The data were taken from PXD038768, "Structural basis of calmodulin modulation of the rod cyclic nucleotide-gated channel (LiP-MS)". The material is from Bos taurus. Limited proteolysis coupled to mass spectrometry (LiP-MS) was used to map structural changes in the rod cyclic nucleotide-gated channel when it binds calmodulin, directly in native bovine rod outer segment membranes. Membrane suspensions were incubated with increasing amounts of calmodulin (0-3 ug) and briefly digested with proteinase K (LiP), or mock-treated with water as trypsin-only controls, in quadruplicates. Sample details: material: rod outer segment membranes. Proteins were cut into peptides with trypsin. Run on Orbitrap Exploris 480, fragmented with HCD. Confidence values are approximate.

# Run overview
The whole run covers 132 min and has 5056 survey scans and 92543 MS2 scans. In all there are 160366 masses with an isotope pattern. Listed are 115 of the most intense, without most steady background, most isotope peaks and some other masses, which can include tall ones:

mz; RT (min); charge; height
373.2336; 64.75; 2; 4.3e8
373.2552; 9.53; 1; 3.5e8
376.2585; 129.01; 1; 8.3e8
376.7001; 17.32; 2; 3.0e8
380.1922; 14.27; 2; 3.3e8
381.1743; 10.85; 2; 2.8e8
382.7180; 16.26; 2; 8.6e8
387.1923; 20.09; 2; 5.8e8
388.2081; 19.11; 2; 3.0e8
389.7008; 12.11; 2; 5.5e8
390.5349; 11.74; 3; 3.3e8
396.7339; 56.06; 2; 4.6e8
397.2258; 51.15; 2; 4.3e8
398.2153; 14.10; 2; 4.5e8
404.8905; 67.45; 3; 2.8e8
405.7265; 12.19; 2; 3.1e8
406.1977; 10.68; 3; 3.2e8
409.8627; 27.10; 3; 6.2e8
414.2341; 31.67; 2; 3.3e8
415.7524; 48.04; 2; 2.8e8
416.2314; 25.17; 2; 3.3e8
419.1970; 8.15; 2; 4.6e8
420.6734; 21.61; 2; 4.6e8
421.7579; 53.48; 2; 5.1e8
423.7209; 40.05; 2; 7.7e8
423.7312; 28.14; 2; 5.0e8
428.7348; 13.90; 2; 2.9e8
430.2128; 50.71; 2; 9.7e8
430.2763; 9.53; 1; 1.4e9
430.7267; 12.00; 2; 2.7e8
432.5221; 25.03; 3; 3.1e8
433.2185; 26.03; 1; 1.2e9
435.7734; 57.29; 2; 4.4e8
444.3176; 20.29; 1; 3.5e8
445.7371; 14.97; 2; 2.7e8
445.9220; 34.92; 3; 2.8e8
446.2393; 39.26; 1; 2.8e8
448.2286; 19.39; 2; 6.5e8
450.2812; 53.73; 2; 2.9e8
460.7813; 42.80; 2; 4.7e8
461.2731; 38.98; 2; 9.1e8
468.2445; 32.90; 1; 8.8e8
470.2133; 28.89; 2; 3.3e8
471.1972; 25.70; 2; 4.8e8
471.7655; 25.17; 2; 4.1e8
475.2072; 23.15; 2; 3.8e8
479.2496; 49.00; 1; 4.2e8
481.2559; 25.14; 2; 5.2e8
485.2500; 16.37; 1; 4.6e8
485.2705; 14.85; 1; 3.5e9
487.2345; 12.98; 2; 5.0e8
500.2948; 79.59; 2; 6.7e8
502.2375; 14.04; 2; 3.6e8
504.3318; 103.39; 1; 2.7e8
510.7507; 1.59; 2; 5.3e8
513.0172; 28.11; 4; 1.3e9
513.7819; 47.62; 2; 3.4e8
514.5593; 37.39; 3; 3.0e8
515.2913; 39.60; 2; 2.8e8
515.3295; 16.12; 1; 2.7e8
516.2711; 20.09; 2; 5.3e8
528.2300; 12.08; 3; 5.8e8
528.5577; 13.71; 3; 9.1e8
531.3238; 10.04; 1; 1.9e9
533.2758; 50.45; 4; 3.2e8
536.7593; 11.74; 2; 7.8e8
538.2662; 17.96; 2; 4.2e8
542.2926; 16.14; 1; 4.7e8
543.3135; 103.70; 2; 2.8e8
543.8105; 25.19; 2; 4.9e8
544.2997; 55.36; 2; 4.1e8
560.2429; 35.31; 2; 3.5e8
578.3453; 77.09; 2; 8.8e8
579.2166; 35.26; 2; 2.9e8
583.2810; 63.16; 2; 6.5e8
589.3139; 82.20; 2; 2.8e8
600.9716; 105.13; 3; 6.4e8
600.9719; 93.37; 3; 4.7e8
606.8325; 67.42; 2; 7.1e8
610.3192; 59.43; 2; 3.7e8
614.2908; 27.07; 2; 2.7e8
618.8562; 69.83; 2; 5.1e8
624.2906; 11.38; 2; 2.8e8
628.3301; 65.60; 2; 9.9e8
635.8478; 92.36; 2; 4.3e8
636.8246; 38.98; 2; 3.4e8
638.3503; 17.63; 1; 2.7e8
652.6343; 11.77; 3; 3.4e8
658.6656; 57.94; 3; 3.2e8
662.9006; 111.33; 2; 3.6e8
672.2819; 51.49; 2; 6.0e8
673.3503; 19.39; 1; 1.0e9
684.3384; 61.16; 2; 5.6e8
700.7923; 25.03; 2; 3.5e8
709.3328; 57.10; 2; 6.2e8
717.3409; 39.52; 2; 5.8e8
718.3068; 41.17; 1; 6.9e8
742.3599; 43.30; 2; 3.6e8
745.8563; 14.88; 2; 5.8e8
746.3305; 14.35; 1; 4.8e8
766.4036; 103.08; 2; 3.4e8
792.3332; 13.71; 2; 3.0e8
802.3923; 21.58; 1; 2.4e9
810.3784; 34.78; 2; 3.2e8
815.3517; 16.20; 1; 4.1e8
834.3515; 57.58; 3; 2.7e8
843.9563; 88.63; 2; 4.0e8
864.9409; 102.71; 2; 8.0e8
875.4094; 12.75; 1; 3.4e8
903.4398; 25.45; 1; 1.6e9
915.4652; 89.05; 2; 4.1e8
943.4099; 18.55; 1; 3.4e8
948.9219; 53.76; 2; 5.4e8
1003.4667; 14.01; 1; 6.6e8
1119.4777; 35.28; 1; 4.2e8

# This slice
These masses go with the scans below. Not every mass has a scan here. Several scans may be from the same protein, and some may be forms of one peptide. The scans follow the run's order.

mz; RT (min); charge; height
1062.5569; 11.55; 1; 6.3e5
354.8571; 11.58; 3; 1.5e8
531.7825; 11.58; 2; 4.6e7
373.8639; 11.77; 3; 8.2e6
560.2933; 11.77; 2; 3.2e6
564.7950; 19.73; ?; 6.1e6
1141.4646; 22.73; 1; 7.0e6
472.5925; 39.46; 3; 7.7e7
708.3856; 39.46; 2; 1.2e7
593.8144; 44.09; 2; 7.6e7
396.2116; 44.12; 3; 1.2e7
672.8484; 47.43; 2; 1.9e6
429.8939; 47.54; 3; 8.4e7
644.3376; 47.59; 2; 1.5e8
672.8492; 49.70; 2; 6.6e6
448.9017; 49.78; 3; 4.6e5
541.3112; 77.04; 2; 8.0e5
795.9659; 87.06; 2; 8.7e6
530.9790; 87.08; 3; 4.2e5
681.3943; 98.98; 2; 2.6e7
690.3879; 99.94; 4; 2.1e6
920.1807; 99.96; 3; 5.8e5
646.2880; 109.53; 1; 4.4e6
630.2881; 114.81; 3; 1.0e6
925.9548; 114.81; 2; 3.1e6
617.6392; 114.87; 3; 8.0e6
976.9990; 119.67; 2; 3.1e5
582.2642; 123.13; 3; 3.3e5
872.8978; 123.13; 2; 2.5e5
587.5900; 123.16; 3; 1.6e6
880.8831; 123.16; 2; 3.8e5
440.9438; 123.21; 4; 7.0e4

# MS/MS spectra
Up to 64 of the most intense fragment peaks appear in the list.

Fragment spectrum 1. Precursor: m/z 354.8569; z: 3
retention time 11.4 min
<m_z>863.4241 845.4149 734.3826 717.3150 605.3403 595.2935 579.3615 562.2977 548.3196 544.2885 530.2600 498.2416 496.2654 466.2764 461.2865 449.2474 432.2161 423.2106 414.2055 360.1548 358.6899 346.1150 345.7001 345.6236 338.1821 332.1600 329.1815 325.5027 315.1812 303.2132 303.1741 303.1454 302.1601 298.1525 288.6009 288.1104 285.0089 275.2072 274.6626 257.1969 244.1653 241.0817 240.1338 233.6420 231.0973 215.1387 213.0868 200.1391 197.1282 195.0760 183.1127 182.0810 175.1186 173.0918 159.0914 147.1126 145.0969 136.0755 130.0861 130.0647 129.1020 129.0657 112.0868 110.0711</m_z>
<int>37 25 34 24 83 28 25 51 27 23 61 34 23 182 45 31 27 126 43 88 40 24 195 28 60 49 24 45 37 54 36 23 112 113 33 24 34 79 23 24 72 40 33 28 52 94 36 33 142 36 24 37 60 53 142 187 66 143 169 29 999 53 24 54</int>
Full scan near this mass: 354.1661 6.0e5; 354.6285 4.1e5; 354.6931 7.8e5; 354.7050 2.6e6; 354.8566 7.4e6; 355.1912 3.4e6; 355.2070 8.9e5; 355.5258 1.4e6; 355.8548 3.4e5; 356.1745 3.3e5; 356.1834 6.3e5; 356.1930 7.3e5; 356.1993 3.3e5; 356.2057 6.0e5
Candidates, best first: {"AKEEGSWKK": 0.99}
Annotation: 129.1020 -> y1-H2O; 147.1126 -> y1; 130.0861 -> y1-NH3; 159.0914 -> imm(W); 423.2106 -> y7-H2O²⁺; 605.3403 -> y5; 275.2072 -> y2; 461.2865 -> y3; 358.6899 -> y6-H2O²⁺; 863.4241 -> y7; 303.1741 -> y5²⁺; 734.3826 -> y6; 200.1391 -> b2; 432.2161 -> y7²⁺; 548.3196 -> y4; 845.4149 -> y7-H2O; 183.1127 -> b2-NH3; 329.1815 -> b3; 257.1969 -> y2-H2O; 496.2654 -> y8²⁺; 274.6626 -> y4²⁺

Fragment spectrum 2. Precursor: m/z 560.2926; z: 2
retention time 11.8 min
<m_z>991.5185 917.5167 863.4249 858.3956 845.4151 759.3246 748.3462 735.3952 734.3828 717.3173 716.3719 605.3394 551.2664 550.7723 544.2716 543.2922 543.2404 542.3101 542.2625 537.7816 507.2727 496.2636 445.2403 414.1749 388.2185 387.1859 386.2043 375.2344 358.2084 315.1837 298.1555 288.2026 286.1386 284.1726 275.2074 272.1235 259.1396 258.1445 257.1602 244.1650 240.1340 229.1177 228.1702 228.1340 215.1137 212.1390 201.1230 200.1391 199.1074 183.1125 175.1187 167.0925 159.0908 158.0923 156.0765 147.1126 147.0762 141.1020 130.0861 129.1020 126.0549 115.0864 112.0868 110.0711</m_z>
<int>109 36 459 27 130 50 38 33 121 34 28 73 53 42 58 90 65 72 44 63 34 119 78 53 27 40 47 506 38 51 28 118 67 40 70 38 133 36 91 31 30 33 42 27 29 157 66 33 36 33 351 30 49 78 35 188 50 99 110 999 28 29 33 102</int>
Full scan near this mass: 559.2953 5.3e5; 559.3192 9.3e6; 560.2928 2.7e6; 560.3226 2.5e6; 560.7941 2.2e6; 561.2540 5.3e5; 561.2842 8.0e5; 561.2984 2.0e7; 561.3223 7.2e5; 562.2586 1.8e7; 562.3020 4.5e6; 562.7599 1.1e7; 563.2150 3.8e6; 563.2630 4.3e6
Against scan 1, the neutral mass is about 57.02 Da heavier. Shared peaks include that scan's y1, y2, y5, y6, y7 and y8²⁺. Moved by the same mass: scan 1's b2 to 257.1602, b3 to 386.2043.
Candidates, best first: {"[+57.0215]-AKEEGSWKK": 0.85, "none of these": 0.15}
Annotation: 129.1020 -> y1-H2O; 863.4249 -> y7; 147.1126 -> y1; 845.4151 -> y7-H2O; 734.3828 -> y6; 496.2636 -> y8²⁺; 130.0861 -> y1-NH3; 991.5185 -> y8; 257.1602 -> b2; 605.3394 -> y5; 275.2074 -> y2; 159.0908 -> imm(W); 386.2043 -> b3; 387.1859 -> int KEE; 358.2084 -> a3; 240.1340 -> b2-NH3; 716.3719 -> y6-H2O

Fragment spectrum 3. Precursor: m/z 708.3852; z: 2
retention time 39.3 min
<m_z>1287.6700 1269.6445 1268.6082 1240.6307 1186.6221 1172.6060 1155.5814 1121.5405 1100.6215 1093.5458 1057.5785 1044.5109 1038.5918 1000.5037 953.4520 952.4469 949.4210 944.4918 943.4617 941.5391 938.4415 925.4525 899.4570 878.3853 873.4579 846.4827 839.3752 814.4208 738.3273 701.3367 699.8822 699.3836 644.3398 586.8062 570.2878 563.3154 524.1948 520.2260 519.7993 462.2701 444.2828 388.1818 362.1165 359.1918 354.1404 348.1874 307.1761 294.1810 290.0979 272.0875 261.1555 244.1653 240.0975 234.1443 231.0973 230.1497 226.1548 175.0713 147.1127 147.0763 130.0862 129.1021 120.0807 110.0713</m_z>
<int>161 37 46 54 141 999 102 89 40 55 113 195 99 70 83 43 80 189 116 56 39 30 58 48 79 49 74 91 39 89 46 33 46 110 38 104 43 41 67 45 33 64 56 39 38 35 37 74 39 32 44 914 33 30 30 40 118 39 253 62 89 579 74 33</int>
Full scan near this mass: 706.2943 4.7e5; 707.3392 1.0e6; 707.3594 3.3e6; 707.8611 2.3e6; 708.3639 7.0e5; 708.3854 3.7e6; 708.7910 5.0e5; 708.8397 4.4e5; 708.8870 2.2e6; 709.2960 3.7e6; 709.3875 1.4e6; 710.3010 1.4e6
Candidates, best first: {"KTEIAFRPNDPK": 0.99}
Annotation: 1172.6060 -> b10; 244.1653 -> y2; 129.1021 -> y1-H2O; 147.1127 -> y1; 944.4918 -> y8; 1287.6700 -> y11; 1186.6221 -> y10; 226.1548 -> y2-H2O; 1057.5785 -> b9; 586.8062 -> b10²⁺; 1155.5814 -> b10-NH3; 130.0862 -> y1-NH3; 873.4579 -> y7; 120.0807 -> imm(F); 846.4827 -> b7; 644.3398 -> y11²⁺; 699.8822 -> precursor-H2O²⁺ isotope; 230.1497 -> b2; 359.1918 -> b3; 570.2878 -> y5; 699.3836 -> precursor-H2O²⁺; 231.0973 -> int TE

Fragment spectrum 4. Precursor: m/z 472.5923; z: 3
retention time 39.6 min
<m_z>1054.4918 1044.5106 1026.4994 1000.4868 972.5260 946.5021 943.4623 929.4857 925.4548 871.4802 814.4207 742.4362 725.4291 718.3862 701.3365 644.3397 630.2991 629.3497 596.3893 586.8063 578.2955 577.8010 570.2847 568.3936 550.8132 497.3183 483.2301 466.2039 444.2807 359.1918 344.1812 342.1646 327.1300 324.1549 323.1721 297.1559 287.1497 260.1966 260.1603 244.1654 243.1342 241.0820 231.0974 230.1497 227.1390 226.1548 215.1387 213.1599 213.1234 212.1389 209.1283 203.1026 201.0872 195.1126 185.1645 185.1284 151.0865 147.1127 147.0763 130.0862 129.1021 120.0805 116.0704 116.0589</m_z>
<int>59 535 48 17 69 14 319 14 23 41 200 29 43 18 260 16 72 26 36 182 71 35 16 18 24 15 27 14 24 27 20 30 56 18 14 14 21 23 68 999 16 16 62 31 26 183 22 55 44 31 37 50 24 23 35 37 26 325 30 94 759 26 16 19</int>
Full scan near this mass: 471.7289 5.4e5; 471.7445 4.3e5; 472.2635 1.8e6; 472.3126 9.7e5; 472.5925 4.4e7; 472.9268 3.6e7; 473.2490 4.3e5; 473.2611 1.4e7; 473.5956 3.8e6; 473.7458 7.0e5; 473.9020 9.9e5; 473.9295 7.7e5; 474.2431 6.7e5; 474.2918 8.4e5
The same neutral mass as scan 3, in a different charge state and at about the same time. Shared peaks include that scan's b2, b3, b10²⁺, y1, y2, y5 and y11²⁺.
Candidates, best first: {"KTEIAFRPNDPK": 0.99}
Annotation: 244.1654 -> y2; 129.1021 -> y1-H2O; 147.1127 -> y1; 226.1548 -> y2-H2O; 586.8063 -> b10²⁺; 130.0862 -> y1-NH3; 578.2955 -> b10-NH3²⁺; 327.1300 -> int PND; 213.1234 -> b2-NH3; 577.8010 -> b10-H2O²⁺; 212.1389 -> b2-H2O; 230.1497 -> b2; 342.1646 -> b3-NH3; 359.1918 -> b3; 483.2301 -> int RPND; 227.1390 -> y2-NH3; 120.0805 -> imm(F); 344.1812 -> int TEI; 570.2847 -> y5; 644.3397 -> y11²⁺

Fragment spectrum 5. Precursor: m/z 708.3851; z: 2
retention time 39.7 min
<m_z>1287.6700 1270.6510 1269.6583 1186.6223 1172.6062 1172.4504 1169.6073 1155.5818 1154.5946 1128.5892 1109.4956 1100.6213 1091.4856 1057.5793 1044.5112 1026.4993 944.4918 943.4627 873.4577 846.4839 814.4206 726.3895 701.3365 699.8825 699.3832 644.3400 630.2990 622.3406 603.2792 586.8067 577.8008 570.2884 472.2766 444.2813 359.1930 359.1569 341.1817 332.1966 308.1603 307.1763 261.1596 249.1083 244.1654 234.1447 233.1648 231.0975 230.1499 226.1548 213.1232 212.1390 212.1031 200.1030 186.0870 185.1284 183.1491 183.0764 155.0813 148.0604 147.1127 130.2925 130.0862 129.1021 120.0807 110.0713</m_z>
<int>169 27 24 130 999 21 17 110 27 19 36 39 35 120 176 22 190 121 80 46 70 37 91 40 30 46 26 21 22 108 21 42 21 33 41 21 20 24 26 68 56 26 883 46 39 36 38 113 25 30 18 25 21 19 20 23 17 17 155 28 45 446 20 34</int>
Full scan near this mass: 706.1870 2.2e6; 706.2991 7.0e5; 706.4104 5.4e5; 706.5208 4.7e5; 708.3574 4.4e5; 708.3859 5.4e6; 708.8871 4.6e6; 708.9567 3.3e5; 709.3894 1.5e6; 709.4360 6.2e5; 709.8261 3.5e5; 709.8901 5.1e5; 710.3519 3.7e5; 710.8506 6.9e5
The same precursor as scan 3 and at about the same time. Recurring here: that scan's y1, y2, y5, y7, y8, y10, y11 and y11²⁺.
Candidates, best first: {"KTEIAFRPNDPK": 0.99}
Annotation: 1172.6062 -> b10; 244.1654 -> y2; 129.1021 -> y1-H2O; 944.4918 -> y8; 1287.6700 -> y11; 147.1127 -> y1; 1186.6223 -> y10; 1057.5793 -> b9; 226.1548 -> y2-H2O; 1155.5818 -> b10-NH3; 586.8067 -> b10²⁺; 873.4577 -> y7; 846.4839 -> b7; 644.3400 -> y11²⁺; 130.0862 -> y1-NH3; 570.2884 -> y5; 359.1930 -> b3; 699.8825 -> precursor-H2O²⁺ isotope; 230.1499 -> b2; 726.3895 -> y6; 231.0975 -> int TE; 444.2813 -> a4; 212.1390 -> b2-H2O; 699.3832 -> precursor-H2O²⁺; 1270.6510 -> y11-NH3; 1154.5946 -> b10-H2O; 213.1232 -> b2-NH3; 1269.6583 -> b11; 332.1966 -> int IAF; 577.8008 -> b10-H2O²⁺; 472.2766 -> b4; 120.0807 -> imm(F); 341.1817 -> b3-H2O; 185.1284 -> int IA; 212.1031 -> int PN

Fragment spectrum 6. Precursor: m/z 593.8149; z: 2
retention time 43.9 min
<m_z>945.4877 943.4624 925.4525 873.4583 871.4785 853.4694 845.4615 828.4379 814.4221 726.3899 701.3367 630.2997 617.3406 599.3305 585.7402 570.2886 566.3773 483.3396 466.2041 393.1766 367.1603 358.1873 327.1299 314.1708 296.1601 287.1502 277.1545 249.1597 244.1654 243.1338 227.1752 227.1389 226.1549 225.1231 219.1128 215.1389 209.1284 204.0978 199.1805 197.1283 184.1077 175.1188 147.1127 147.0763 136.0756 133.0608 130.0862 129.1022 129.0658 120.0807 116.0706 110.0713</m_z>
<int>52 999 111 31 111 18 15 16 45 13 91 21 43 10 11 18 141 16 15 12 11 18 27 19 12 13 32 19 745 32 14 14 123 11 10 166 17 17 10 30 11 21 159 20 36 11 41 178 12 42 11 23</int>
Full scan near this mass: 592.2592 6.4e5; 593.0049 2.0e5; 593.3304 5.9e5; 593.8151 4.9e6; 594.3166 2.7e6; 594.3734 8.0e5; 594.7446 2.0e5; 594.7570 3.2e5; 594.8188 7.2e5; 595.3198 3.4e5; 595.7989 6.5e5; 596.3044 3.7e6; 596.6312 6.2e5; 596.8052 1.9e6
Against scan 4, the neutral mass is about 229.14 Da lighter. The peaks in common include that scan's y1, y2 and y5.
Candidates, best first: {"EIAFRPNDPK": 0.99}
Annotation: 943.4624 -> b8; 244.1654 -> y2; 129.1022 -> y1-H2O; 215.1389 -> a2; 147.1127 -> y1; 226.1549 -> y2-H2O; 925.4525 -> b8-H2O; 617.3406 -> b5; 120.0807 -> imm(F); 130.0862 -> y1-NH3; 243.1338 -> b2; 873.4583 -> y7; 327.1299 -> int PND; 314.1708 -> b3; 570.2886 -> y5; 828.4379 -> b7; 227.1389 -> y2-NH3; 726.3899 -> y6; 296.1601 -> b3-H2O; 225.1231 -> b2-H2O; 219.1128 -> int AF; 599.3305 -> b5-H2O

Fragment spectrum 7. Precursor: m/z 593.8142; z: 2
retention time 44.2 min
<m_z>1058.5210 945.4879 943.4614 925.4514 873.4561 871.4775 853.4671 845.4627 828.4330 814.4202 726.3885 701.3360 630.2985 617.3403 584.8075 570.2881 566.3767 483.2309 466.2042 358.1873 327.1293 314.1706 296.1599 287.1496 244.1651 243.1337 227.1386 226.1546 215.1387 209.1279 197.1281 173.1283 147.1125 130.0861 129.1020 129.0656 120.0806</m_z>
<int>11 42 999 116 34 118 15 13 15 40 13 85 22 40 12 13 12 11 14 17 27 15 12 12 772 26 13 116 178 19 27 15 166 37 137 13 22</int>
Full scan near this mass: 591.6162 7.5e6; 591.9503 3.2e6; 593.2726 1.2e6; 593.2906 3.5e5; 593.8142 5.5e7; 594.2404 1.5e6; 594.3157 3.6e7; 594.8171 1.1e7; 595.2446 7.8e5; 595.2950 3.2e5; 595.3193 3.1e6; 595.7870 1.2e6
Same precursor as scan 6 and at about the same time. Recurring here: scan 6's b5, b7, b8, y1, y2, y5, y6 and y7.
Candidates, best first: {"EIAFRPNDPK": 0.99}
Annotation: 943.4614 -> b8; 244.1651 -> y2; 215.1387 -> a2; 147.1125 -> y1; 129.1020 -> y1-H2O; 226.1546 -> y2-H2O; 925.4514 -> b8-H2O; 617.3403 -> b5; 130.0861 -> y1-NH3; 873.4561 -> y7; 327.1293 -> int PND; 243.1337 -> b2; 120.0806 -> imm(F); 828.4330 -> b7; 314.1706 -> b3; 570.2881 -> y5; 227.1386 -> y2-NH3; 726.3885 -> y6; 296.1599 -> b3-H2O; 584.8075 -> precursor-H2O²⁺; 483.2309 -> int RPND

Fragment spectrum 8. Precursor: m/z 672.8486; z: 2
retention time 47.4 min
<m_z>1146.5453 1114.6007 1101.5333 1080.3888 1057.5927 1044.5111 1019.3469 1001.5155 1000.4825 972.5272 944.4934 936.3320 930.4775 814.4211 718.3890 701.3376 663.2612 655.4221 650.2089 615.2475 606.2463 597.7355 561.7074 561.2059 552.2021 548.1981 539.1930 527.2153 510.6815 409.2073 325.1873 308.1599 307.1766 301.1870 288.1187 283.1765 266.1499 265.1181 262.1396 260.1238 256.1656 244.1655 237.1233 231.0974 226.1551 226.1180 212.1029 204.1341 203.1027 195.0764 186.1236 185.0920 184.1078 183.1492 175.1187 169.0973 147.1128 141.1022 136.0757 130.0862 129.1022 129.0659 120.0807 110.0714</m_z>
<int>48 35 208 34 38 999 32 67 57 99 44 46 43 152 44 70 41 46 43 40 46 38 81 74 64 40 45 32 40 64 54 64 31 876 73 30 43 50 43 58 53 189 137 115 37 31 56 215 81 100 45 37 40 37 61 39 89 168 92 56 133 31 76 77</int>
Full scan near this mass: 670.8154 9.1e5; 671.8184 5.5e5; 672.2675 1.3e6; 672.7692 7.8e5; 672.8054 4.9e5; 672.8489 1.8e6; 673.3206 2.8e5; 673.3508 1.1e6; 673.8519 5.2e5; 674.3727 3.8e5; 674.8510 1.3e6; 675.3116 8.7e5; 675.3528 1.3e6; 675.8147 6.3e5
Candidates, best first: {"TEIAFRPND[+57.0215]PK": 0.25, "TEIAFRPNDPK[+57.0215]": 0.20, "none of these": 0.55}
The peaks do not settle the modification site.
Annotation, taking the likeliest candidate: 1101.5333 -> b9; 244.1655 -> y2; 129.1022 -> y1-H2O; 231.0974 -> b2; 147.1128 -> y1; 203.1027 -> a2; 120.0807 -> imm(F); 1001.5155 -> y8; 130.0862 -> y1-NH3; 718.3890 -> b6; 930.4775 -> y7; 226.1551 -> y2-H2O; 1114.6007 -> y9

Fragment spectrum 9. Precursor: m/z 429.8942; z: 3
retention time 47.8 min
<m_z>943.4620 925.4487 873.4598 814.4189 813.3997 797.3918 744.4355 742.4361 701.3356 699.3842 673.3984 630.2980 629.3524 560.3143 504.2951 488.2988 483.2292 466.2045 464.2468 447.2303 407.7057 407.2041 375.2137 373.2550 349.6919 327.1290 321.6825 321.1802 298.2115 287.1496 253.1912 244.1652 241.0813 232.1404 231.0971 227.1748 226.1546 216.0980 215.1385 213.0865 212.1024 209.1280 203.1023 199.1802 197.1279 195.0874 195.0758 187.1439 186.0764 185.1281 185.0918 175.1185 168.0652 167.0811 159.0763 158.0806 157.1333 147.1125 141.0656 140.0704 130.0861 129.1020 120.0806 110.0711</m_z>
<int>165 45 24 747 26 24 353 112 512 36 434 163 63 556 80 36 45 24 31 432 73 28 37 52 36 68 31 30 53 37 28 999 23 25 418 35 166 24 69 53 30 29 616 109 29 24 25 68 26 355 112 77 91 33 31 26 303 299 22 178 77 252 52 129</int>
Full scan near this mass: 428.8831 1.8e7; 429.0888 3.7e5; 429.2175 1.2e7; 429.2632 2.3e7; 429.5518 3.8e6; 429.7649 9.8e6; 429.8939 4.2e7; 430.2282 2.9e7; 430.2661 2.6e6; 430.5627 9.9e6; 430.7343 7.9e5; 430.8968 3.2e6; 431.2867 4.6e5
Compared with scan 6, this peptide measures about 101.05 Da heavier. Shared peaks include scan 6's y1, y2 and y7.
Candidates, best first: {"TEIAFRPNDPK": 0.90}
Annotation: 244.1652 -> y2; 203.1023 -> a2; 231.0971 -> b2; 147.1125 -> y1; 129.1020 -> y1-H2O; 226.1546 -> y2-H2O; 130.0861 -> y1-NH3; 327.1290 -> int PND; 213.0865 -> b2-H2O; 120.0806 -> imm(F); 483.2292 -> int RPND; 375.2137 -> int AFR; 488.2988 -> int IAFR; 464.2468 -> y8-NH3²⁺; 873.4598 -> y7

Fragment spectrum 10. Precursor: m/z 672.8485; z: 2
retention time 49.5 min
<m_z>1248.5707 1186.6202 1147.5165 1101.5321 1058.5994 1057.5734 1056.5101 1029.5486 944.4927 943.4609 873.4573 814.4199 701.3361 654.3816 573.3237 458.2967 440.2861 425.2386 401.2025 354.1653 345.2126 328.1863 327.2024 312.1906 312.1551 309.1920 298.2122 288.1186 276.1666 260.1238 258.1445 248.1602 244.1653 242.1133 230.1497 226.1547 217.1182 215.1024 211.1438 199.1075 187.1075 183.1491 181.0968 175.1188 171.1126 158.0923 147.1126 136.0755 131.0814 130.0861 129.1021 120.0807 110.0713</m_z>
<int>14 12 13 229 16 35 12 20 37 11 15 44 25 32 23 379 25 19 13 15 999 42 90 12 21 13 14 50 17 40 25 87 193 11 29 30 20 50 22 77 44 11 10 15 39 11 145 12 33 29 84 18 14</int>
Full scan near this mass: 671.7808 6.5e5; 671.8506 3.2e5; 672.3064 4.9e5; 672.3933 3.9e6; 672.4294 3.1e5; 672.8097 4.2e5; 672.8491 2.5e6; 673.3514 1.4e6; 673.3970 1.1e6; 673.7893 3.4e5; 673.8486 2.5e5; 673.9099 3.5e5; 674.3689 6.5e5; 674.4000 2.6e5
Compared with scan 9, this peptide measures about 57.02 Da heavier. The peaks in common include scan 9's y1, y2 and y7. Shifted by that mass: that scan's b2 to 288.1186.
Candidates, best first: {"[+57.0215]-TEIAFRPNDPK": 0.90}
Annotation: 1101.5321 -> b9; 244.1653 -> y2; 147.1126 -> y1; 129.1021 -> y1-H2O; 288.1186 -> b2; 260.1238 -> a2; 944.4927 -> y8; 1057.5734 -> y9; 131.0814 -> a1; 226.1547 -> y2-H2O; 130.0861 -> y1-NH3; 120.0807 -> imm(F); 873.4573 -> y7; 401.2025 -> b3; 1186.6202 -> y10

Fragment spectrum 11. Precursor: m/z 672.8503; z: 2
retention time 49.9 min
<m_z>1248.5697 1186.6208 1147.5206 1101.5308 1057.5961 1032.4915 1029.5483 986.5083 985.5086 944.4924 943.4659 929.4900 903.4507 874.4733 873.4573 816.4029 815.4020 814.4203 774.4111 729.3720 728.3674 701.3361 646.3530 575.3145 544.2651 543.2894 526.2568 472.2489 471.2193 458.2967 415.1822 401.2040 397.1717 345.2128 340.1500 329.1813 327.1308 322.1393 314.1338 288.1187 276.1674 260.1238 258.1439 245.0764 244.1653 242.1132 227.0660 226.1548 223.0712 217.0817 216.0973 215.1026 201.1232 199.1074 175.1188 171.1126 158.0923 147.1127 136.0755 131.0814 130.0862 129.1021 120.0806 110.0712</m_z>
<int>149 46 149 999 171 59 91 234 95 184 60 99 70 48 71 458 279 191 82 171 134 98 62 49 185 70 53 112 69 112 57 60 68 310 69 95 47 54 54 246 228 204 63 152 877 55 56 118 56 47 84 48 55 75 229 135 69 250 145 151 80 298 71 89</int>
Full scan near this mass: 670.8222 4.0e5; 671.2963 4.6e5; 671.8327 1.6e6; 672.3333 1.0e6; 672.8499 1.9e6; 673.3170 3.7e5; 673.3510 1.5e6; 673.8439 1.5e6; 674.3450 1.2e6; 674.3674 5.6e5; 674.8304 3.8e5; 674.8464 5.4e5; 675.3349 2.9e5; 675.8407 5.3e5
Same precursor as scan 10 and at about the same time. Shared peaks include that scan's b2, b3, b9, y1, y2, y7, y8 and y10.
Candidates, best first: {"[+57.0215]-TEIAFRPNDPK": 0.80, "none of these": 0.20}
Annotation: 1101.5308 -> b9; 244.1653 -> y2; 129.1021 -> y1-H2O; 147.1127 -> y1; 288.1187 -> b2; 986.5083 -> b8; 260.1238 -> a2; 944.4924 -> y8; 131.0814 -> a1; 226.1548 -> y2-H2O; 130.0862 -> y1-NH3; 120.0806 -> imm(F); 873.4573 -> y7; 401.2040 -> b3; 327.1308 -> int PND; 1186.6208 -> y10

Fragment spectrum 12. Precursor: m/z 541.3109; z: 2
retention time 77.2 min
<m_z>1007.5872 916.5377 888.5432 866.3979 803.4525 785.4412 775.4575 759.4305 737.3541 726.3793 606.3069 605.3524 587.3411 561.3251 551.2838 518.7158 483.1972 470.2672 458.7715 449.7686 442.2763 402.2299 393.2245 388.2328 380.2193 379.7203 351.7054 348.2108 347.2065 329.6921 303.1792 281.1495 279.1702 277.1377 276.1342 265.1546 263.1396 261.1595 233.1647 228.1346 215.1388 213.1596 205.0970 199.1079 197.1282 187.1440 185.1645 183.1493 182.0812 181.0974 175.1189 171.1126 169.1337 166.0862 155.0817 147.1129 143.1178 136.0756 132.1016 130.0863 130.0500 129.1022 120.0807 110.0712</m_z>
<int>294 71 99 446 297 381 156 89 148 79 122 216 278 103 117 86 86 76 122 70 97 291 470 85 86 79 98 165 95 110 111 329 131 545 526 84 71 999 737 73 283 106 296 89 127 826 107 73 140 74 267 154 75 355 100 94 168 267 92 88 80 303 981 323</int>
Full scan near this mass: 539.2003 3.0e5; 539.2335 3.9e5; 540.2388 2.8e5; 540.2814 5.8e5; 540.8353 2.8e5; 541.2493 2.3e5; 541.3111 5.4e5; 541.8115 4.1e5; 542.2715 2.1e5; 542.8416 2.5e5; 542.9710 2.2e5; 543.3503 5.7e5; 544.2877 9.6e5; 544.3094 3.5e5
Candidates, best first: {"HRLPTPTLF": 0.95}
Annotation: 261.1595 -> y2-H2O; 120.0807 -> imm(F); 277.1377 -> b2-NH3; 393.2245 -> b7-H2O²⁺; 785.4412 -> b7-H2O; 166.0862 -> y1; 110.0712 -> imm(H); 803.4525 -> b7; 402.2299 -> b7²⁺; 587.3411 -> b5-H2O; 605.3524 -> b5; 775.4575 -> a7; 279.1702 -> y2; 458.7715 -> b8²⁺; 303.1792 -> b5²⁺; 888.5432 -> a8; 351.7054 -> b6²⁺; 380.2193 -> y3; 916.5377 -> b8; 449.7686 -> b8-H2O²⁺

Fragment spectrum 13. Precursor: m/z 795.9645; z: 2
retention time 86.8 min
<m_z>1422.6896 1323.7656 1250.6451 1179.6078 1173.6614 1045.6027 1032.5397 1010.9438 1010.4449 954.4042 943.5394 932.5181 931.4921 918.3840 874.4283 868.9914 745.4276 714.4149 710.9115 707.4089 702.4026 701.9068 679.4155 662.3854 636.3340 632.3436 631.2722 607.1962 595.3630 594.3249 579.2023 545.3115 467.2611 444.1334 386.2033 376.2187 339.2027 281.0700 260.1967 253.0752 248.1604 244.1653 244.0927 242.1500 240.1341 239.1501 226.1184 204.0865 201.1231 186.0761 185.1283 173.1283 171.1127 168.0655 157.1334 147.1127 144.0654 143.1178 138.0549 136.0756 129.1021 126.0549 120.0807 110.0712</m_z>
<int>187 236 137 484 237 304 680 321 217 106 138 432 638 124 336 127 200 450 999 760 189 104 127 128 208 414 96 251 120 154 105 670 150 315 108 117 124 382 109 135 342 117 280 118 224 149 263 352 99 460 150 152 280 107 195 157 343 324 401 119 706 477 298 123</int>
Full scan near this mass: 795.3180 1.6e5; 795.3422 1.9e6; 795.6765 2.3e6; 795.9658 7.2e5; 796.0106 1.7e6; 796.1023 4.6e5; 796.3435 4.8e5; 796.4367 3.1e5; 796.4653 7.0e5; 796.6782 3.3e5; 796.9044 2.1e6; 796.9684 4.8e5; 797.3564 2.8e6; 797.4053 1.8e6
Candidates, best first: {"VAPPGLTQIPQIQKT": 0.75, "none of these": 0.25}
Annotation: 710.9115 -> y13²⁺; 714.4149 -> y6; 248.1604 -> y2; 143.1178 -> a2; 171.1127 -> b2; 1323.7656 -> y12; 702.4026 -> y13-NH3²⁺; 662.3854 -> y12²⁺; 376.2187 -> y3; 701.9068 -> y13-H2O²⁺

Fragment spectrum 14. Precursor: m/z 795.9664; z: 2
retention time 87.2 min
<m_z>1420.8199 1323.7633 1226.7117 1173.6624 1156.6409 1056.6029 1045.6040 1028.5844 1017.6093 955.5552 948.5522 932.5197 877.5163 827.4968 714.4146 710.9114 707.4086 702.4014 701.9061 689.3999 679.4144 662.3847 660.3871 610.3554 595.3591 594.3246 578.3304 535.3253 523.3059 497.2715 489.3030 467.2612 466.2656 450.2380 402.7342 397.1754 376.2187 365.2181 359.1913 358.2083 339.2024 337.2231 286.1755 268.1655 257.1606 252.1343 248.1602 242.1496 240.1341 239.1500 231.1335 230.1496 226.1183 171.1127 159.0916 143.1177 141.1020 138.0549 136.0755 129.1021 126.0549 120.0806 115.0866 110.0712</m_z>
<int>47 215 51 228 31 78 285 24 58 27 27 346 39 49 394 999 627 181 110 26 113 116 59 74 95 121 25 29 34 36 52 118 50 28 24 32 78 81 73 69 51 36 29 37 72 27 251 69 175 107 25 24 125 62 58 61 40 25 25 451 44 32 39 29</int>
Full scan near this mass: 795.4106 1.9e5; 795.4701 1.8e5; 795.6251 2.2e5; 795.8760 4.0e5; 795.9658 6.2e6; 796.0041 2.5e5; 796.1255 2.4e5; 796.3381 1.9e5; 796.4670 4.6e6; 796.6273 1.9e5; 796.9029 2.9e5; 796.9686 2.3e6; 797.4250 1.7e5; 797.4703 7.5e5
Candidates, best first: {"VAPPGLTQIPQIQKT": 0.99}
Annotation: 710.9114 -> y13²⁺; 714.4146 -> y6; 248.1602 -> y2; 1323.7633 -> y12; 702.4014 -> y13-NH3²⁺; 226.1183 -> int PQ; 594.3246 -> int PPGLTQ; 467.2612 -> int QIPQ; 662.3847 -> y12²⁺; 701.9061 -> y13-H2O²⁺; 595.3591 -> int PQIQK; 365.2181 -> b4; 1056.6029 -> y9; 376.2187 -> y3; 610.3554 -> int PGLTQI; 359.1913 -> y3-NH3; 257.1606 -> int QK; 242.1496 -> int QI; 358.2083 -> y3-H2O; 171.1127 -> b2; 143.1177 -> a2; 489.3030 -> y4; 1226.7117 -> y11; 339.2024 -> int QIP; 466.2656 -> int PPGLT; 827.4968 -> y7; 1420.8199 -> y13; 877.5163 -> b9; 268.1655 -> b3; 337.2231 -> a4; 497.2715 -> int PGLTQ; 535.3253 -> b6; 955.5552 -> y8; 252.1343 -> int PPG; 231.1335 -> y2-NH3; 230.1496 -> y2-H2O

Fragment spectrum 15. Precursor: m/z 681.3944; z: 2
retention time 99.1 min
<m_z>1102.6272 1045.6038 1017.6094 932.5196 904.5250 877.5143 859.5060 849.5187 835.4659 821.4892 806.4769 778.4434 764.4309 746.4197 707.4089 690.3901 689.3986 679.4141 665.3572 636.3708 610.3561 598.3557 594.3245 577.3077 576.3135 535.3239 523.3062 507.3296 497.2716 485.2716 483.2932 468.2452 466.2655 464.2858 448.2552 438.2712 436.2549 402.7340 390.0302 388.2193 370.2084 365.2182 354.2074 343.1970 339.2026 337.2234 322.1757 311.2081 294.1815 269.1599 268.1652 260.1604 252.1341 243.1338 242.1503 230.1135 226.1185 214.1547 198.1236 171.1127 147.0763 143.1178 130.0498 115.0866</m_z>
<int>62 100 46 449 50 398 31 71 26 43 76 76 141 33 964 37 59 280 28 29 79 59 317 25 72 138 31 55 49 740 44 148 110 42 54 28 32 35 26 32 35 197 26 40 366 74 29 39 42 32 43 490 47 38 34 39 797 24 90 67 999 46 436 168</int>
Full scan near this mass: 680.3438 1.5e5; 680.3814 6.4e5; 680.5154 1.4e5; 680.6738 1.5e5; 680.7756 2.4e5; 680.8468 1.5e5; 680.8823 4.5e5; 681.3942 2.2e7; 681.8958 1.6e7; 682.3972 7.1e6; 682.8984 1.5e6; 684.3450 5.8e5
Against scan 14, the neutral mass is about 229.14 Da lighter. Recurring here: scan 14's b2, b3, b4, b6 and b9. Shifted by that mass: scan 14's y3 to 147.0763 (y1 here), y4 to 260.1604 (y2 here), y6 to 485.2716 (y4 here), y7 to 598.3557 (y5 here).
Candidates, best first: {"VAPPGLTQIPQIQ": 0.99}
Annotation: 147.0763 -> y1; 226.1185 -> int PQ; 485.2716 -> y4; 260.1604 -> y2; 130.0498 -> y1-NH3; 877.5143 -> b9; 339.2026 -> int QIP; 594.3245 -> int PPGLTQ; 365.2182 -> b4; 468.2452 -> y4-NH3; 764.4309 -> b8; 535.3239 -> b6; 466.2655 -> int PPGLT; 198.1236 -> int PQ-CO; 610.3561 -> int PGLTQI; 337.2234 -> a4; 849.5187 -> a9; 171.1127 -> b2; 1102.6272 -> b11; 598.3557 -> y5; 507.3296 -> a6; 497.2716 -> int PGLTQ; 252.1341 -> int PPG; 143.1178 -> a2; 268.1652 -> b3; 343.1970 -> int LTQ; 230.1135 -> int TQ; 243.1338 -> y2-NH3; 370.2084 -> y3-H2O; 242.1503 -> y2-H2O; 746.4197 -> b8-H2O; 388.2193 -> y3; 859.5060 -> b9-H2O; 636.3708 -> b7

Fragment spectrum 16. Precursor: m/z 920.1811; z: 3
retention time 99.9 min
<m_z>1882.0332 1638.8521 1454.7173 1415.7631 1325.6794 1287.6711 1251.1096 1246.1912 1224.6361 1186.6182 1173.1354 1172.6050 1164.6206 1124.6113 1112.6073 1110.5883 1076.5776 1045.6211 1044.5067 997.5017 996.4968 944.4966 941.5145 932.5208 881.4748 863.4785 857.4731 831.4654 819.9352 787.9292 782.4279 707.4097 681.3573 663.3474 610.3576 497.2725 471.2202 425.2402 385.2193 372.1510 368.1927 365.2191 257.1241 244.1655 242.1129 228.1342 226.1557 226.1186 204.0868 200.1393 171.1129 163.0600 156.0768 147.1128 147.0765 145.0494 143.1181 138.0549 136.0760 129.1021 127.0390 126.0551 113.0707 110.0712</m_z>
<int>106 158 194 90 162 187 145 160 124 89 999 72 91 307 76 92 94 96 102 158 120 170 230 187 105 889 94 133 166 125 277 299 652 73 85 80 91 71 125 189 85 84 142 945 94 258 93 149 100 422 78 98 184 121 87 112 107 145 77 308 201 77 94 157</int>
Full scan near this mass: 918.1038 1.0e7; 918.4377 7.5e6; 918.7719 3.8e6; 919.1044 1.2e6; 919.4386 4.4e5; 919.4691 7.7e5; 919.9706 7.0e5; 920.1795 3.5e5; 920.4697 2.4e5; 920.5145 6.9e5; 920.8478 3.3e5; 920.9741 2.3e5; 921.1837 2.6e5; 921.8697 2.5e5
Against scan 14, this peptide measures about 1167.60 Da heavier. The peaks in common include scan 14's b2 and b4. Moved by the same mass, divided by the ion's charge: scan 14's y2 to 1415.7631 (y12 here), y6 to 1882.0332 (y16 here), y12²⁺ to 1246.1912 (y22²⁺ here).
Candidates, best first: {"VAPPGLTQIPQIQKTEIAFRPNDPK": 0.90}
Annotation: 244.1655 -> y2; 863.4785 -> y23³⁺; 129.1021 -> y1-H2O; 941.5145 -> y16²⁺; 1287.6711 -> y11; 944.4966 -> y8; 1246.1912 -> y22²⁺; 147.1128 -> y1; 143.1181 -> a2; 1882.0332 -> y16; 226.1557 -> y2-H2O; 1415.7631 -> y12; 1186.6182 -> y10; 610.3576 -> int PGLTQI; 365.2191 -> b4; 497.2725 -> int PGLTQ; 171.1129 -> b2; 1112.6073 -> y19²⁺

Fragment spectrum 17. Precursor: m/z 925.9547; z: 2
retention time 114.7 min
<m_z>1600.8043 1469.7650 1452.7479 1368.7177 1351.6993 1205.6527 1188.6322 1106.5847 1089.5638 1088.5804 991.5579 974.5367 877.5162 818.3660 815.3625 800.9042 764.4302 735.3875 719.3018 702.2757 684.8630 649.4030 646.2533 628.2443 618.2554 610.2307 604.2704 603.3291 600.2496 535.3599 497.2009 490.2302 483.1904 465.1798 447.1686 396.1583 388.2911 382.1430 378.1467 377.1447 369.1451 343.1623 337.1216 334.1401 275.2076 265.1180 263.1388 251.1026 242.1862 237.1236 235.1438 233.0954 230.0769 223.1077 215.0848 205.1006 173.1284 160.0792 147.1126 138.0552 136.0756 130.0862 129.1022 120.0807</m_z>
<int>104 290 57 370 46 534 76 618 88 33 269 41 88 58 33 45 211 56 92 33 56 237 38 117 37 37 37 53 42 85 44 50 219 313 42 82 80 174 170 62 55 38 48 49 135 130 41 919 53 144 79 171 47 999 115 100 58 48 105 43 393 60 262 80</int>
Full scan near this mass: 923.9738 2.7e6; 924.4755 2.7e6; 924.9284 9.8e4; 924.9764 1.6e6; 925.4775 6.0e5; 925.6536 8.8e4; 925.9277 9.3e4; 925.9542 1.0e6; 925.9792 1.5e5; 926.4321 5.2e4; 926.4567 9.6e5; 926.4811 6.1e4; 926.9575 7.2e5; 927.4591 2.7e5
Candidates, best first: {"SYMTYVDNIDNFLKK": 0.99}
Annotation: 223.1077 -> a2; 251.1026 -> b2; 1106.5847 -> y9; 1205.6527 -> y10; 136.0756 -> imm(Y); 1368.7177 -> y11; 465.1798 -> b4-H2O; 1469.7650 -> y12; 991.5579 -> y8; 129.1022 -> y1-H2O; 649.4030 -> y5; 483.1904 -> b4; 764.4302 -> y6; 382.1430 -> b3; 233.0954 -> int MT; 378.1467 -> int YMT-H2O; 237.1236 -> int TY-CO; 275.2076 -> y2; 265.1180 -> int TY; 628.2443 -> b5-H2O; 215.0848 -> int MT-H2O; 147.1126 -> y1; 1600.8043 -> y13; 205.1006 -> int MT-CO; 877.5162 -> y7; 1089.5638 -> y9-NH3; 535.3599 -> y4; 396.1583 -> int YMT; 388.2911 -> y3; 120.0807 -> imm(F); 235.1438 -> int YV-CO; 1188.6322 -> y10-NH3; 377.1447 -> int DNF; 130.0862 -> y1-NH3; 1452.7479 -> y12-NH3; 684.8630 -> y11²⁺; 735.3875 -> y12²⁺; 603.3291 -> y10²⁺; 242.1862 -> int LK; 490.2302 -> int IDNF; 230.0769 -> int DN; 1351.6993 -> y11-NH3; 800.9042 -> y13²⁺; 263.1388 -> int YV; 974.5367 -> y8-NH3; 343.1623 -> int DNI; 646.2533 -> b5; 618.2554 -> a5; 1088.5804 -> y9-H2O

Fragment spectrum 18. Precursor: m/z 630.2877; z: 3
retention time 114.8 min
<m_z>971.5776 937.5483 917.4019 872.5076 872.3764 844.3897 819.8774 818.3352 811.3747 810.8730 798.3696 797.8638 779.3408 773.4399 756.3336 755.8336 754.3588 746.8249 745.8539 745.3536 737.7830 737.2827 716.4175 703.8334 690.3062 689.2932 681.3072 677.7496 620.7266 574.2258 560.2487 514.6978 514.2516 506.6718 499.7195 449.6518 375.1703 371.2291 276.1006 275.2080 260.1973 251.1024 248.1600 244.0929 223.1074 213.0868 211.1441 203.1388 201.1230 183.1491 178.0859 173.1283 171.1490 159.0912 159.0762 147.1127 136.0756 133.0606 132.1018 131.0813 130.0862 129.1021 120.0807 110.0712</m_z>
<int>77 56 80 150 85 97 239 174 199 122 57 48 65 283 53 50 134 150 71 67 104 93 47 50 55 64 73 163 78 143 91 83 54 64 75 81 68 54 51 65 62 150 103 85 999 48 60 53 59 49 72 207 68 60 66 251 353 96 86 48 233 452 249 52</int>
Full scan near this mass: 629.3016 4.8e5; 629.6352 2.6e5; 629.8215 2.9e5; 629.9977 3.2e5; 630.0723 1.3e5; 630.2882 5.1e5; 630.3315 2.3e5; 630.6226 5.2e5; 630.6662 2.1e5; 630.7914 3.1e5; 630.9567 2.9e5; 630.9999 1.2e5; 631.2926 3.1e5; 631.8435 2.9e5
Candidates, best first: {"SYMTYVDNIDNFLKK + a calcium ion in place of two protons (+37.947 Da) (site open)": 0.40, "none of these": 0.60}
Annotation: 223.1074 -> a2; 129.1021 -> y1-H2O; 136.0756 -> imm(Y); 147.1127 -> y1; 120.0807 -> imm(F); 819.8774 -> y13²⁺; 130.0862 -> y1-NH3; 811.3747 -> y13-H2O²⁺ isotope; 251.1024 -> b2; 754.3588 -> y12²⁺; 810.8730 -> y13-H2O²⁺; 745.8539 -> y12-H2O²⁺ isotope; 745.3536 -> y12-H2O²⁺; 275.2080 -> y2; 703.8334 -> y11²⁺

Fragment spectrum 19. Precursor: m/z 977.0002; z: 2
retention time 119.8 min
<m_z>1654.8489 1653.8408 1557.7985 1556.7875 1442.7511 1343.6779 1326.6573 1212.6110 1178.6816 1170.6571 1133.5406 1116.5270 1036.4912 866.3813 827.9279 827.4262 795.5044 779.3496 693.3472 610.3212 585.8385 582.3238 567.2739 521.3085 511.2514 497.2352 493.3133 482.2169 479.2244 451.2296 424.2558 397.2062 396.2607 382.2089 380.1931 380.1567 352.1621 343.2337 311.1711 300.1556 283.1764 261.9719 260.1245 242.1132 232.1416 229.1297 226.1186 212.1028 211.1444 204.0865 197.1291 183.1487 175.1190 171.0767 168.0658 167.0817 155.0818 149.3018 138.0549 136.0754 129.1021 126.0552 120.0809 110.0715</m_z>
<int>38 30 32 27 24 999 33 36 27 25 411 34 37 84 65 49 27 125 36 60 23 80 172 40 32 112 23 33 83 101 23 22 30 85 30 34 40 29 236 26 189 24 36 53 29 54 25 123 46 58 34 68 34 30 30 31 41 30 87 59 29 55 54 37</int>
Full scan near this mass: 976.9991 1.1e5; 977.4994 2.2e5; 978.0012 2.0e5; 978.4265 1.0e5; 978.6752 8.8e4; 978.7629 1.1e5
Candidates, best first: {"ADLPGGVPLPGLSPAEFC[+57.0215]R": 0.99}
Annotation: 1343.6779 -> y12; 1133.5406 -> y10; 311.1711 -> int PGGV; 567.2739 -> y10²⁺; 779.3496 -> y6; 212.1028 -> int PGG; 866.3813 -> y7; 582.3238 -> a7; 183.1487 -> int LP-CO; 827.9279 -> y16²⁺ isotope; 610.3212 -> b7; 120.0809 -> imm(F); 827.4262 -> y16²⁺; 211.1444 -> int LP; 155.0818 -> int PG; 521.3085 -> int PGGVPL; 1654.8489 -> y16 isotope; 1036.4912 -> y9; 175.1190 -> y1; 197.1291 -> int VP; 482.2169 -> y3; 1326.6573 -> y12-NH3; 511.2514 -> b6; 1557.7985 -> y15 isotope; 1653.8408 -> y16; 1556.7875 -> y15; 300.1556 -> b3; 1442.7511 -> y13; 397.2062 -> b4

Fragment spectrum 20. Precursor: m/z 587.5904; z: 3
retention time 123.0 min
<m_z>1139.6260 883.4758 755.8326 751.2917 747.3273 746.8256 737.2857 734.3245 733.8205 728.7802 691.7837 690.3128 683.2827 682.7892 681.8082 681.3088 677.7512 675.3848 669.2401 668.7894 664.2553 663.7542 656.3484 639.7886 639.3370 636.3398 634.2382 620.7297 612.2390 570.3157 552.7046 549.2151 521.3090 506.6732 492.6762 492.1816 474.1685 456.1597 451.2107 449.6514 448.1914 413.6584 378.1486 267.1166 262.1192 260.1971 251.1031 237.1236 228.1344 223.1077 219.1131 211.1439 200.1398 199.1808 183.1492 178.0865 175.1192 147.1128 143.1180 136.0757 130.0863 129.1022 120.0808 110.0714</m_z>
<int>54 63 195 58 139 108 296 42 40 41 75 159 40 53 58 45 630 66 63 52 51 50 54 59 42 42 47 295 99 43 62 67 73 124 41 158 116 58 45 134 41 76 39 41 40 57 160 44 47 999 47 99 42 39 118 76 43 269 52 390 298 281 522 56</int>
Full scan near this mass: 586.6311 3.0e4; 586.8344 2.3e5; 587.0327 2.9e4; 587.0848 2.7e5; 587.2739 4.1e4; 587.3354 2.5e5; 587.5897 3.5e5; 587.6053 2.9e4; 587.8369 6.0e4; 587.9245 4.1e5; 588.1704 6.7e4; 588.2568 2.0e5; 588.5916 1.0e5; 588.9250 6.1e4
Against scan 17, this peptide measures about 90.15 Da lighter. The peaks in common include that scan's b2 and y1. Shifted by that mass, divided by the ion's charge: scan 17's y11²⁺ to 639.7886 (y10²⁺ here), y12²⁺ to 690.3128 (y11²⁺ here), y13²⁺ to 755.8326 (y12²⁺ here).
Candidates, best first: {"SYMTYVDNIDNFLK with a potassium ion in place of a proton (+37.956 Da) (unlocalised)": 0.90}
Annotation: 223.1077 -> a2; 120.0808 -> imm(F); 136.0757 -> imm(Y); 130.0863 -> y1-NH3; 129.1022 -> y1-H2O; 147.1128 -> y1; 755.8326 -> y12²⁺; 251.1031 -> b2; 690.3128 -> y11²⁺; 747.3273 -> y12-NH3²⁺; 746.8256 -> y12-H2O²⁺; 521.3090 -> y4; 639.7886 -> y10²⁺; 681.8082 -> y11-NH3²⁺; 260.1971 -> y2; 228.1344 -> int NI; 681.3088 -> y11-H2O²⁺; 200.1398 -> int NI-CO; 636.3398 -> y5; 262.1192 -> int NF

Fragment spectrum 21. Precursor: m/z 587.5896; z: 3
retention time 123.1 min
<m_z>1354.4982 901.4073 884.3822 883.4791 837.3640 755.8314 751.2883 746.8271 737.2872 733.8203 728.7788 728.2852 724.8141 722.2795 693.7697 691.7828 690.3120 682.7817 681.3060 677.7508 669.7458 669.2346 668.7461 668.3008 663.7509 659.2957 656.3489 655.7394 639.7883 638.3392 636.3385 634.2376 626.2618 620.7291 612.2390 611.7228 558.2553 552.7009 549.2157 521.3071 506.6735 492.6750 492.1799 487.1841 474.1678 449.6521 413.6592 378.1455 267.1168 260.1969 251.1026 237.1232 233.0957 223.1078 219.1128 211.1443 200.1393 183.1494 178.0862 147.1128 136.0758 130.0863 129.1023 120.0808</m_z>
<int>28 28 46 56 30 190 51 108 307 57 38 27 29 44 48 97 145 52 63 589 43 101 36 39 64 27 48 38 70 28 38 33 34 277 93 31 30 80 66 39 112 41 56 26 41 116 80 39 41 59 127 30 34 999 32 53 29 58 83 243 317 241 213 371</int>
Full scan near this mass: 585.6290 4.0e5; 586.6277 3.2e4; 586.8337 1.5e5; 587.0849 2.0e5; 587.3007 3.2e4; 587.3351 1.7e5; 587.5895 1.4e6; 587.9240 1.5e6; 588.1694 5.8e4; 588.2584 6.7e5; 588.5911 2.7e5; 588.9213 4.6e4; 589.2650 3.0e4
The same precursor as scan 20 and at about the same time. A modification may sit on another residue here, which would move the fragments between the two sites. Recurring here: scan 20's b2, y1, y2, y4, y5, y10²⁺, y11²⁺ and y12²⁺.
Candidates, best first: {"SYMTYVDNIDNFLK with a calcium ion in place of two protons (+37.947 Da) (unlocalised)": 0.90}
Annotation: 223.1078 -> a2; 120.0808 -> imm(F); 136.0758 -> imm(Y); 147.1128 -> y1; 130.0863 -> y1-NH3; 129.1023 -> y1-H2O; 755.8314 -> y12²⁺; 690.3120 -> y11²⁺; 251.1026 -> b2; 746.8271 -> y12-H2O²⁺; 639.7883 -> y10²⁺; 681.3060 -> y11-H2O²⁺; 260.1969 -> y2; 521.3071 -> y4; 636.3385 -> y5; 233.0957 -> int MT; 558.2553 -> y9²⁺; 837.3640 -> y13²⁺; 1354.4982 -> b11

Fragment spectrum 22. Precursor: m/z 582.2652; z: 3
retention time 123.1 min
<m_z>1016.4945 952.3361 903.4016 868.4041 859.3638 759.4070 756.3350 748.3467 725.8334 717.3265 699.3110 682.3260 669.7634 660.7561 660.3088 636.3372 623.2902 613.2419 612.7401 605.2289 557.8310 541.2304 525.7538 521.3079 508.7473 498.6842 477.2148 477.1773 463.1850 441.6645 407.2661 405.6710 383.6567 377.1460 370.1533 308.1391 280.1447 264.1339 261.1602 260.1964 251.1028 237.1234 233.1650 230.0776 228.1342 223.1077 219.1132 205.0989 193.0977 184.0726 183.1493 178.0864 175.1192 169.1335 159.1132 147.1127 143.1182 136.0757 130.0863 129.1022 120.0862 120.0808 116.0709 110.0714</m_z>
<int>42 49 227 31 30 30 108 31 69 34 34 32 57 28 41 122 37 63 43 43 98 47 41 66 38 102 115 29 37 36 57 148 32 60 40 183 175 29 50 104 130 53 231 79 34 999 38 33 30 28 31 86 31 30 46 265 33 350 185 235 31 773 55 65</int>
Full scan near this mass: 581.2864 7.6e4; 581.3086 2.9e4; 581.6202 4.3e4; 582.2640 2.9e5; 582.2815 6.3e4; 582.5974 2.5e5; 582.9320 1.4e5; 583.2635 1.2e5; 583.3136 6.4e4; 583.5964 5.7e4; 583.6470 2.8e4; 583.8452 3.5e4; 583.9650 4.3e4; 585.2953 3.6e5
Compared with scan 21, this peptide measures about 15.97 Da lighter. Recurring here: scan 21's b2, y1, y2, y4 and y5. Shifted by that mass, divided by the ion's charge: that scan's y11²⁺ to 682.3260.
Candidates, best first: {"SYMTYVDNIDNFLK with a sodium ion in place of a proton (+21.982 Da) (unlocalised)": 0.90}
Annotation: 223.1077 -> a2; 120.0808 -> imm(F); 136.0757 -> imm(Y); 147.1127 -> y1; 129.1022 -> y1-H2O; 130.0863 -> y1-NH3; 251.1028 -> b2; 636.3372 -> y5; 260.1964 -> y2; 230.0776 -> int DN; 521.3079 -> y4; 377.1460 -> int DNF; 407.2661 -> y3; 261.1602 -> y4²⁺; 623.2902 -> y10-NH3²⁺; 228.1342 -> int NI; 682.3260 -> y11²⁺

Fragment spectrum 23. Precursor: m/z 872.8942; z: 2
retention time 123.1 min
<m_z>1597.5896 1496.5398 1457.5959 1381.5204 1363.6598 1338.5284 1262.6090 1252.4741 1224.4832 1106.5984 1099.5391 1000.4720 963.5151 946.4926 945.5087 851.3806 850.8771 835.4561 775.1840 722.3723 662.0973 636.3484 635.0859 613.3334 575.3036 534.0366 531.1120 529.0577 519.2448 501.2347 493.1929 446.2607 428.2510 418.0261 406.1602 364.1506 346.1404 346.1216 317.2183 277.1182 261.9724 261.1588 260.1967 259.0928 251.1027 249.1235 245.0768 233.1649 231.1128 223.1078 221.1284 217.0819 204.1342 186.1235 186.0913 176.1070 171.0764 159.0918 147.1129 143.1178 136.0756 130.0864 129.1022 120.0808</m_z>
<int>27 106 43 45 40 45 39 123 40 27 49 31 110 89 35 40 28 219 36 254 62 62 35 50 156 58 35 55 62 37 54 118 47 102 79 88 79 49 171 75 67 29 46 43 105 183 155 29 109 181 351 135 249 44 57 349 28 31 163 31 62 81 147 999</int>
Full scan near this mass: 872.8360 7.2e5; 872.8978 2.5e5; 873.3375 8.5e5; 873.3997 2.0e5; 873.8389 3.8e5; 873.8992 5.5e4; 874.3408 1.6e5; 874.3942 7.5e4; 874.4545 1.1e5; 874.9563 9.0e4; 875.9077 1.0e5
The same neutral mass as scan 22, at another charge and at about the same time. A modification may sit on another residue here, which would move the fragments between the two sites. Recurring here: that scan's b2, y1 and y2.
Candidates, best first: {"SYMTYVDNIDNFLK with a sodium ion in place of a proton (+21.982 Da) (unlocalised)": 0.75, "none of these": 0.25}
Annotation: 120.0808 -> imm(F); 223.1078 -> a2; 147.1129 -> y1; 129.1022 -> y1-H2O; 251.1027 -> b2; 130.0864 -> y1-NH3; 136.0756 -> imm(Y); 1099.5391 -> y9; 260.1967 -> y2; 1338.5284 -> b11; 1363.6598 -> y11; 1224.4832 -> b10; 1262.6090 -> y10; 1000.4720 -> y8

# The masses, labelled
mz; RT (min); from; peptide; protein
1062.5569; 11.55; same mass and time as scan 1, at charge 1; AKEEGSWKK; ATP1B1
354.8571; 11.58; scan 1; AKEEGSWKK; ATP1B1
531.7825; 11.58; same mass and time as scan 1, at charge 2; AKEEGSWKK; ATP1B1
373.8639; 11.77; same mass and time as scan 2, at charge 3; [+57.0215]-AKEEGSWKK; ATP1B1
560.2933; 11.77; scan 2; [+57.0215]-AKEEGSWKK; ATP1B1
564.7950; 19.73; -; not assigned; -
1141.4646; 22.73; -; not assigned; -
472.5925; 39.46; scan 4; KTEIAFRPNDPK; ATP1B1
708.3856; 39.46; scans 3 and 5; KTEIAFRPNDPK; ATP1B1
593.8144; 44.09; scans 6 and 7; EIAFRPNDPK; ATP1B1
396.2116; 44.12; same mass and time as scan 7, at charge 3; EIAFRPNDPK; ATP1B1
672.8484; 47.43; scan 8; TEIAFRPND[+57.0215]PK (only a guess); ATP1B1, if the peptide is right
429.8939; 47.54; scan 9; TEIAFRPNDPK; ATP1B1
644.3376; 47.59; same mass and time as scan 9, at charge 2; TEIAFRPNDPK; ATP1B1
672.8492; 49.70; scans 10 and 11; [+57.0215]-TEIAFRPNDPK; ATP1B1
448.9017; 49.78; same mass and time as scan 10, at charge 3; [+57.0215]-TEIAFRPNDPK; ATP1B1
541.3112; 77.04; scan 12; HRLPTPTLF; RHOT2
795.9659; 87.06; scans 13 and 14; VAPPGLTQIPQIQKT; ATP1B1
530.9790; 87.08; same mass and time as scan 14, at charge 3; VAPPGLTQIPQIQKT; ATP1B1
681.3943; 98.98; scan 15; VAPPGLTQIPQIQ; ATP1B1
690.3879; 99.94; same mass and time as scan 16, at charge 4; VAPPGLTQIPQIQKTEIAFRPNDPK; ATP1B1
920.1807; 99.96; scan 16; VAPPGLTQIPQIQKTEIAFRPNDPK; ATP1B1
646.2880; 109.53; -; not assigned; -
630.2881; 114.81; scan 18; SYMTYVDNIDNFLKK with a calcium ion in place of two protons (+37.947 Da) (unlocalised) (only a guess); ATP1B1, if the peptide is right
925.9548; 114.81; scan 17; SYMTYVDNIDNFLKK; ATP1B1
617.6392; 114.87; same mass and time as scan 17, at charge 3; SYMTYVDNIDNFLKK; ATP1B1
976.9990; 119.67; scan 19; ADLPGGVPLPGLSPAEFC[+57.0215]R; RHOT2
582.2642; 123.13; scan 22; SYMTYVDNIDNFLK, carrying a sodium ion in place of a proton (+21.982 Da) at an undetermined site; ATP1B1
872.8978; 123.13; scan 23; SYMTYVDNIDNFLK with a sodium ion in place of a proton (+21.982 Da); the site is not settled (uncertain); ATP1B1, if the peptide is right
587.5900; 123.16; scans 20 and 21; SYMTYVDNIDNFLK with a calcium ion in place of two protons (+37.947 Da); the site is not settled; ATP1B1
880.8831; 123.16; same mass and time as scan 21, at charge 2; SYMTYVDNIDNFLK, carrying a calcium ion in place of two protons (+37.947 Da) at an undetermined site; ATP1B1
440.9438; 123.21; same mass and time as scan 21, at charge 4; SYMTYVDNIDNFLK and a calcium ion in place of two protons (+37.947 Da), position not fixed by the fragments; ATP1B1

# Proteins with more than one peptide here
- Scans 1, 2, 3, 4, 5, 6, 7, 9, 10, 14, 15, 16, 17, 20, 21 and 22: 9 peptides of Sodium/potassium-transporting ATPase subunit beta (ATP1B1, G3MWR4). These scans cover residues 6-14 and 72-111 of its 303 residues. Scans 8, 11, 13, 18 and 23 may belong here too.
- Scans 12 and 19: 2 peptides of Mitochondrial Rho GTPase 2 (RHOT2, Q5E9M9). These scans cover residues 526-544 and 546-554 of its 618 residues.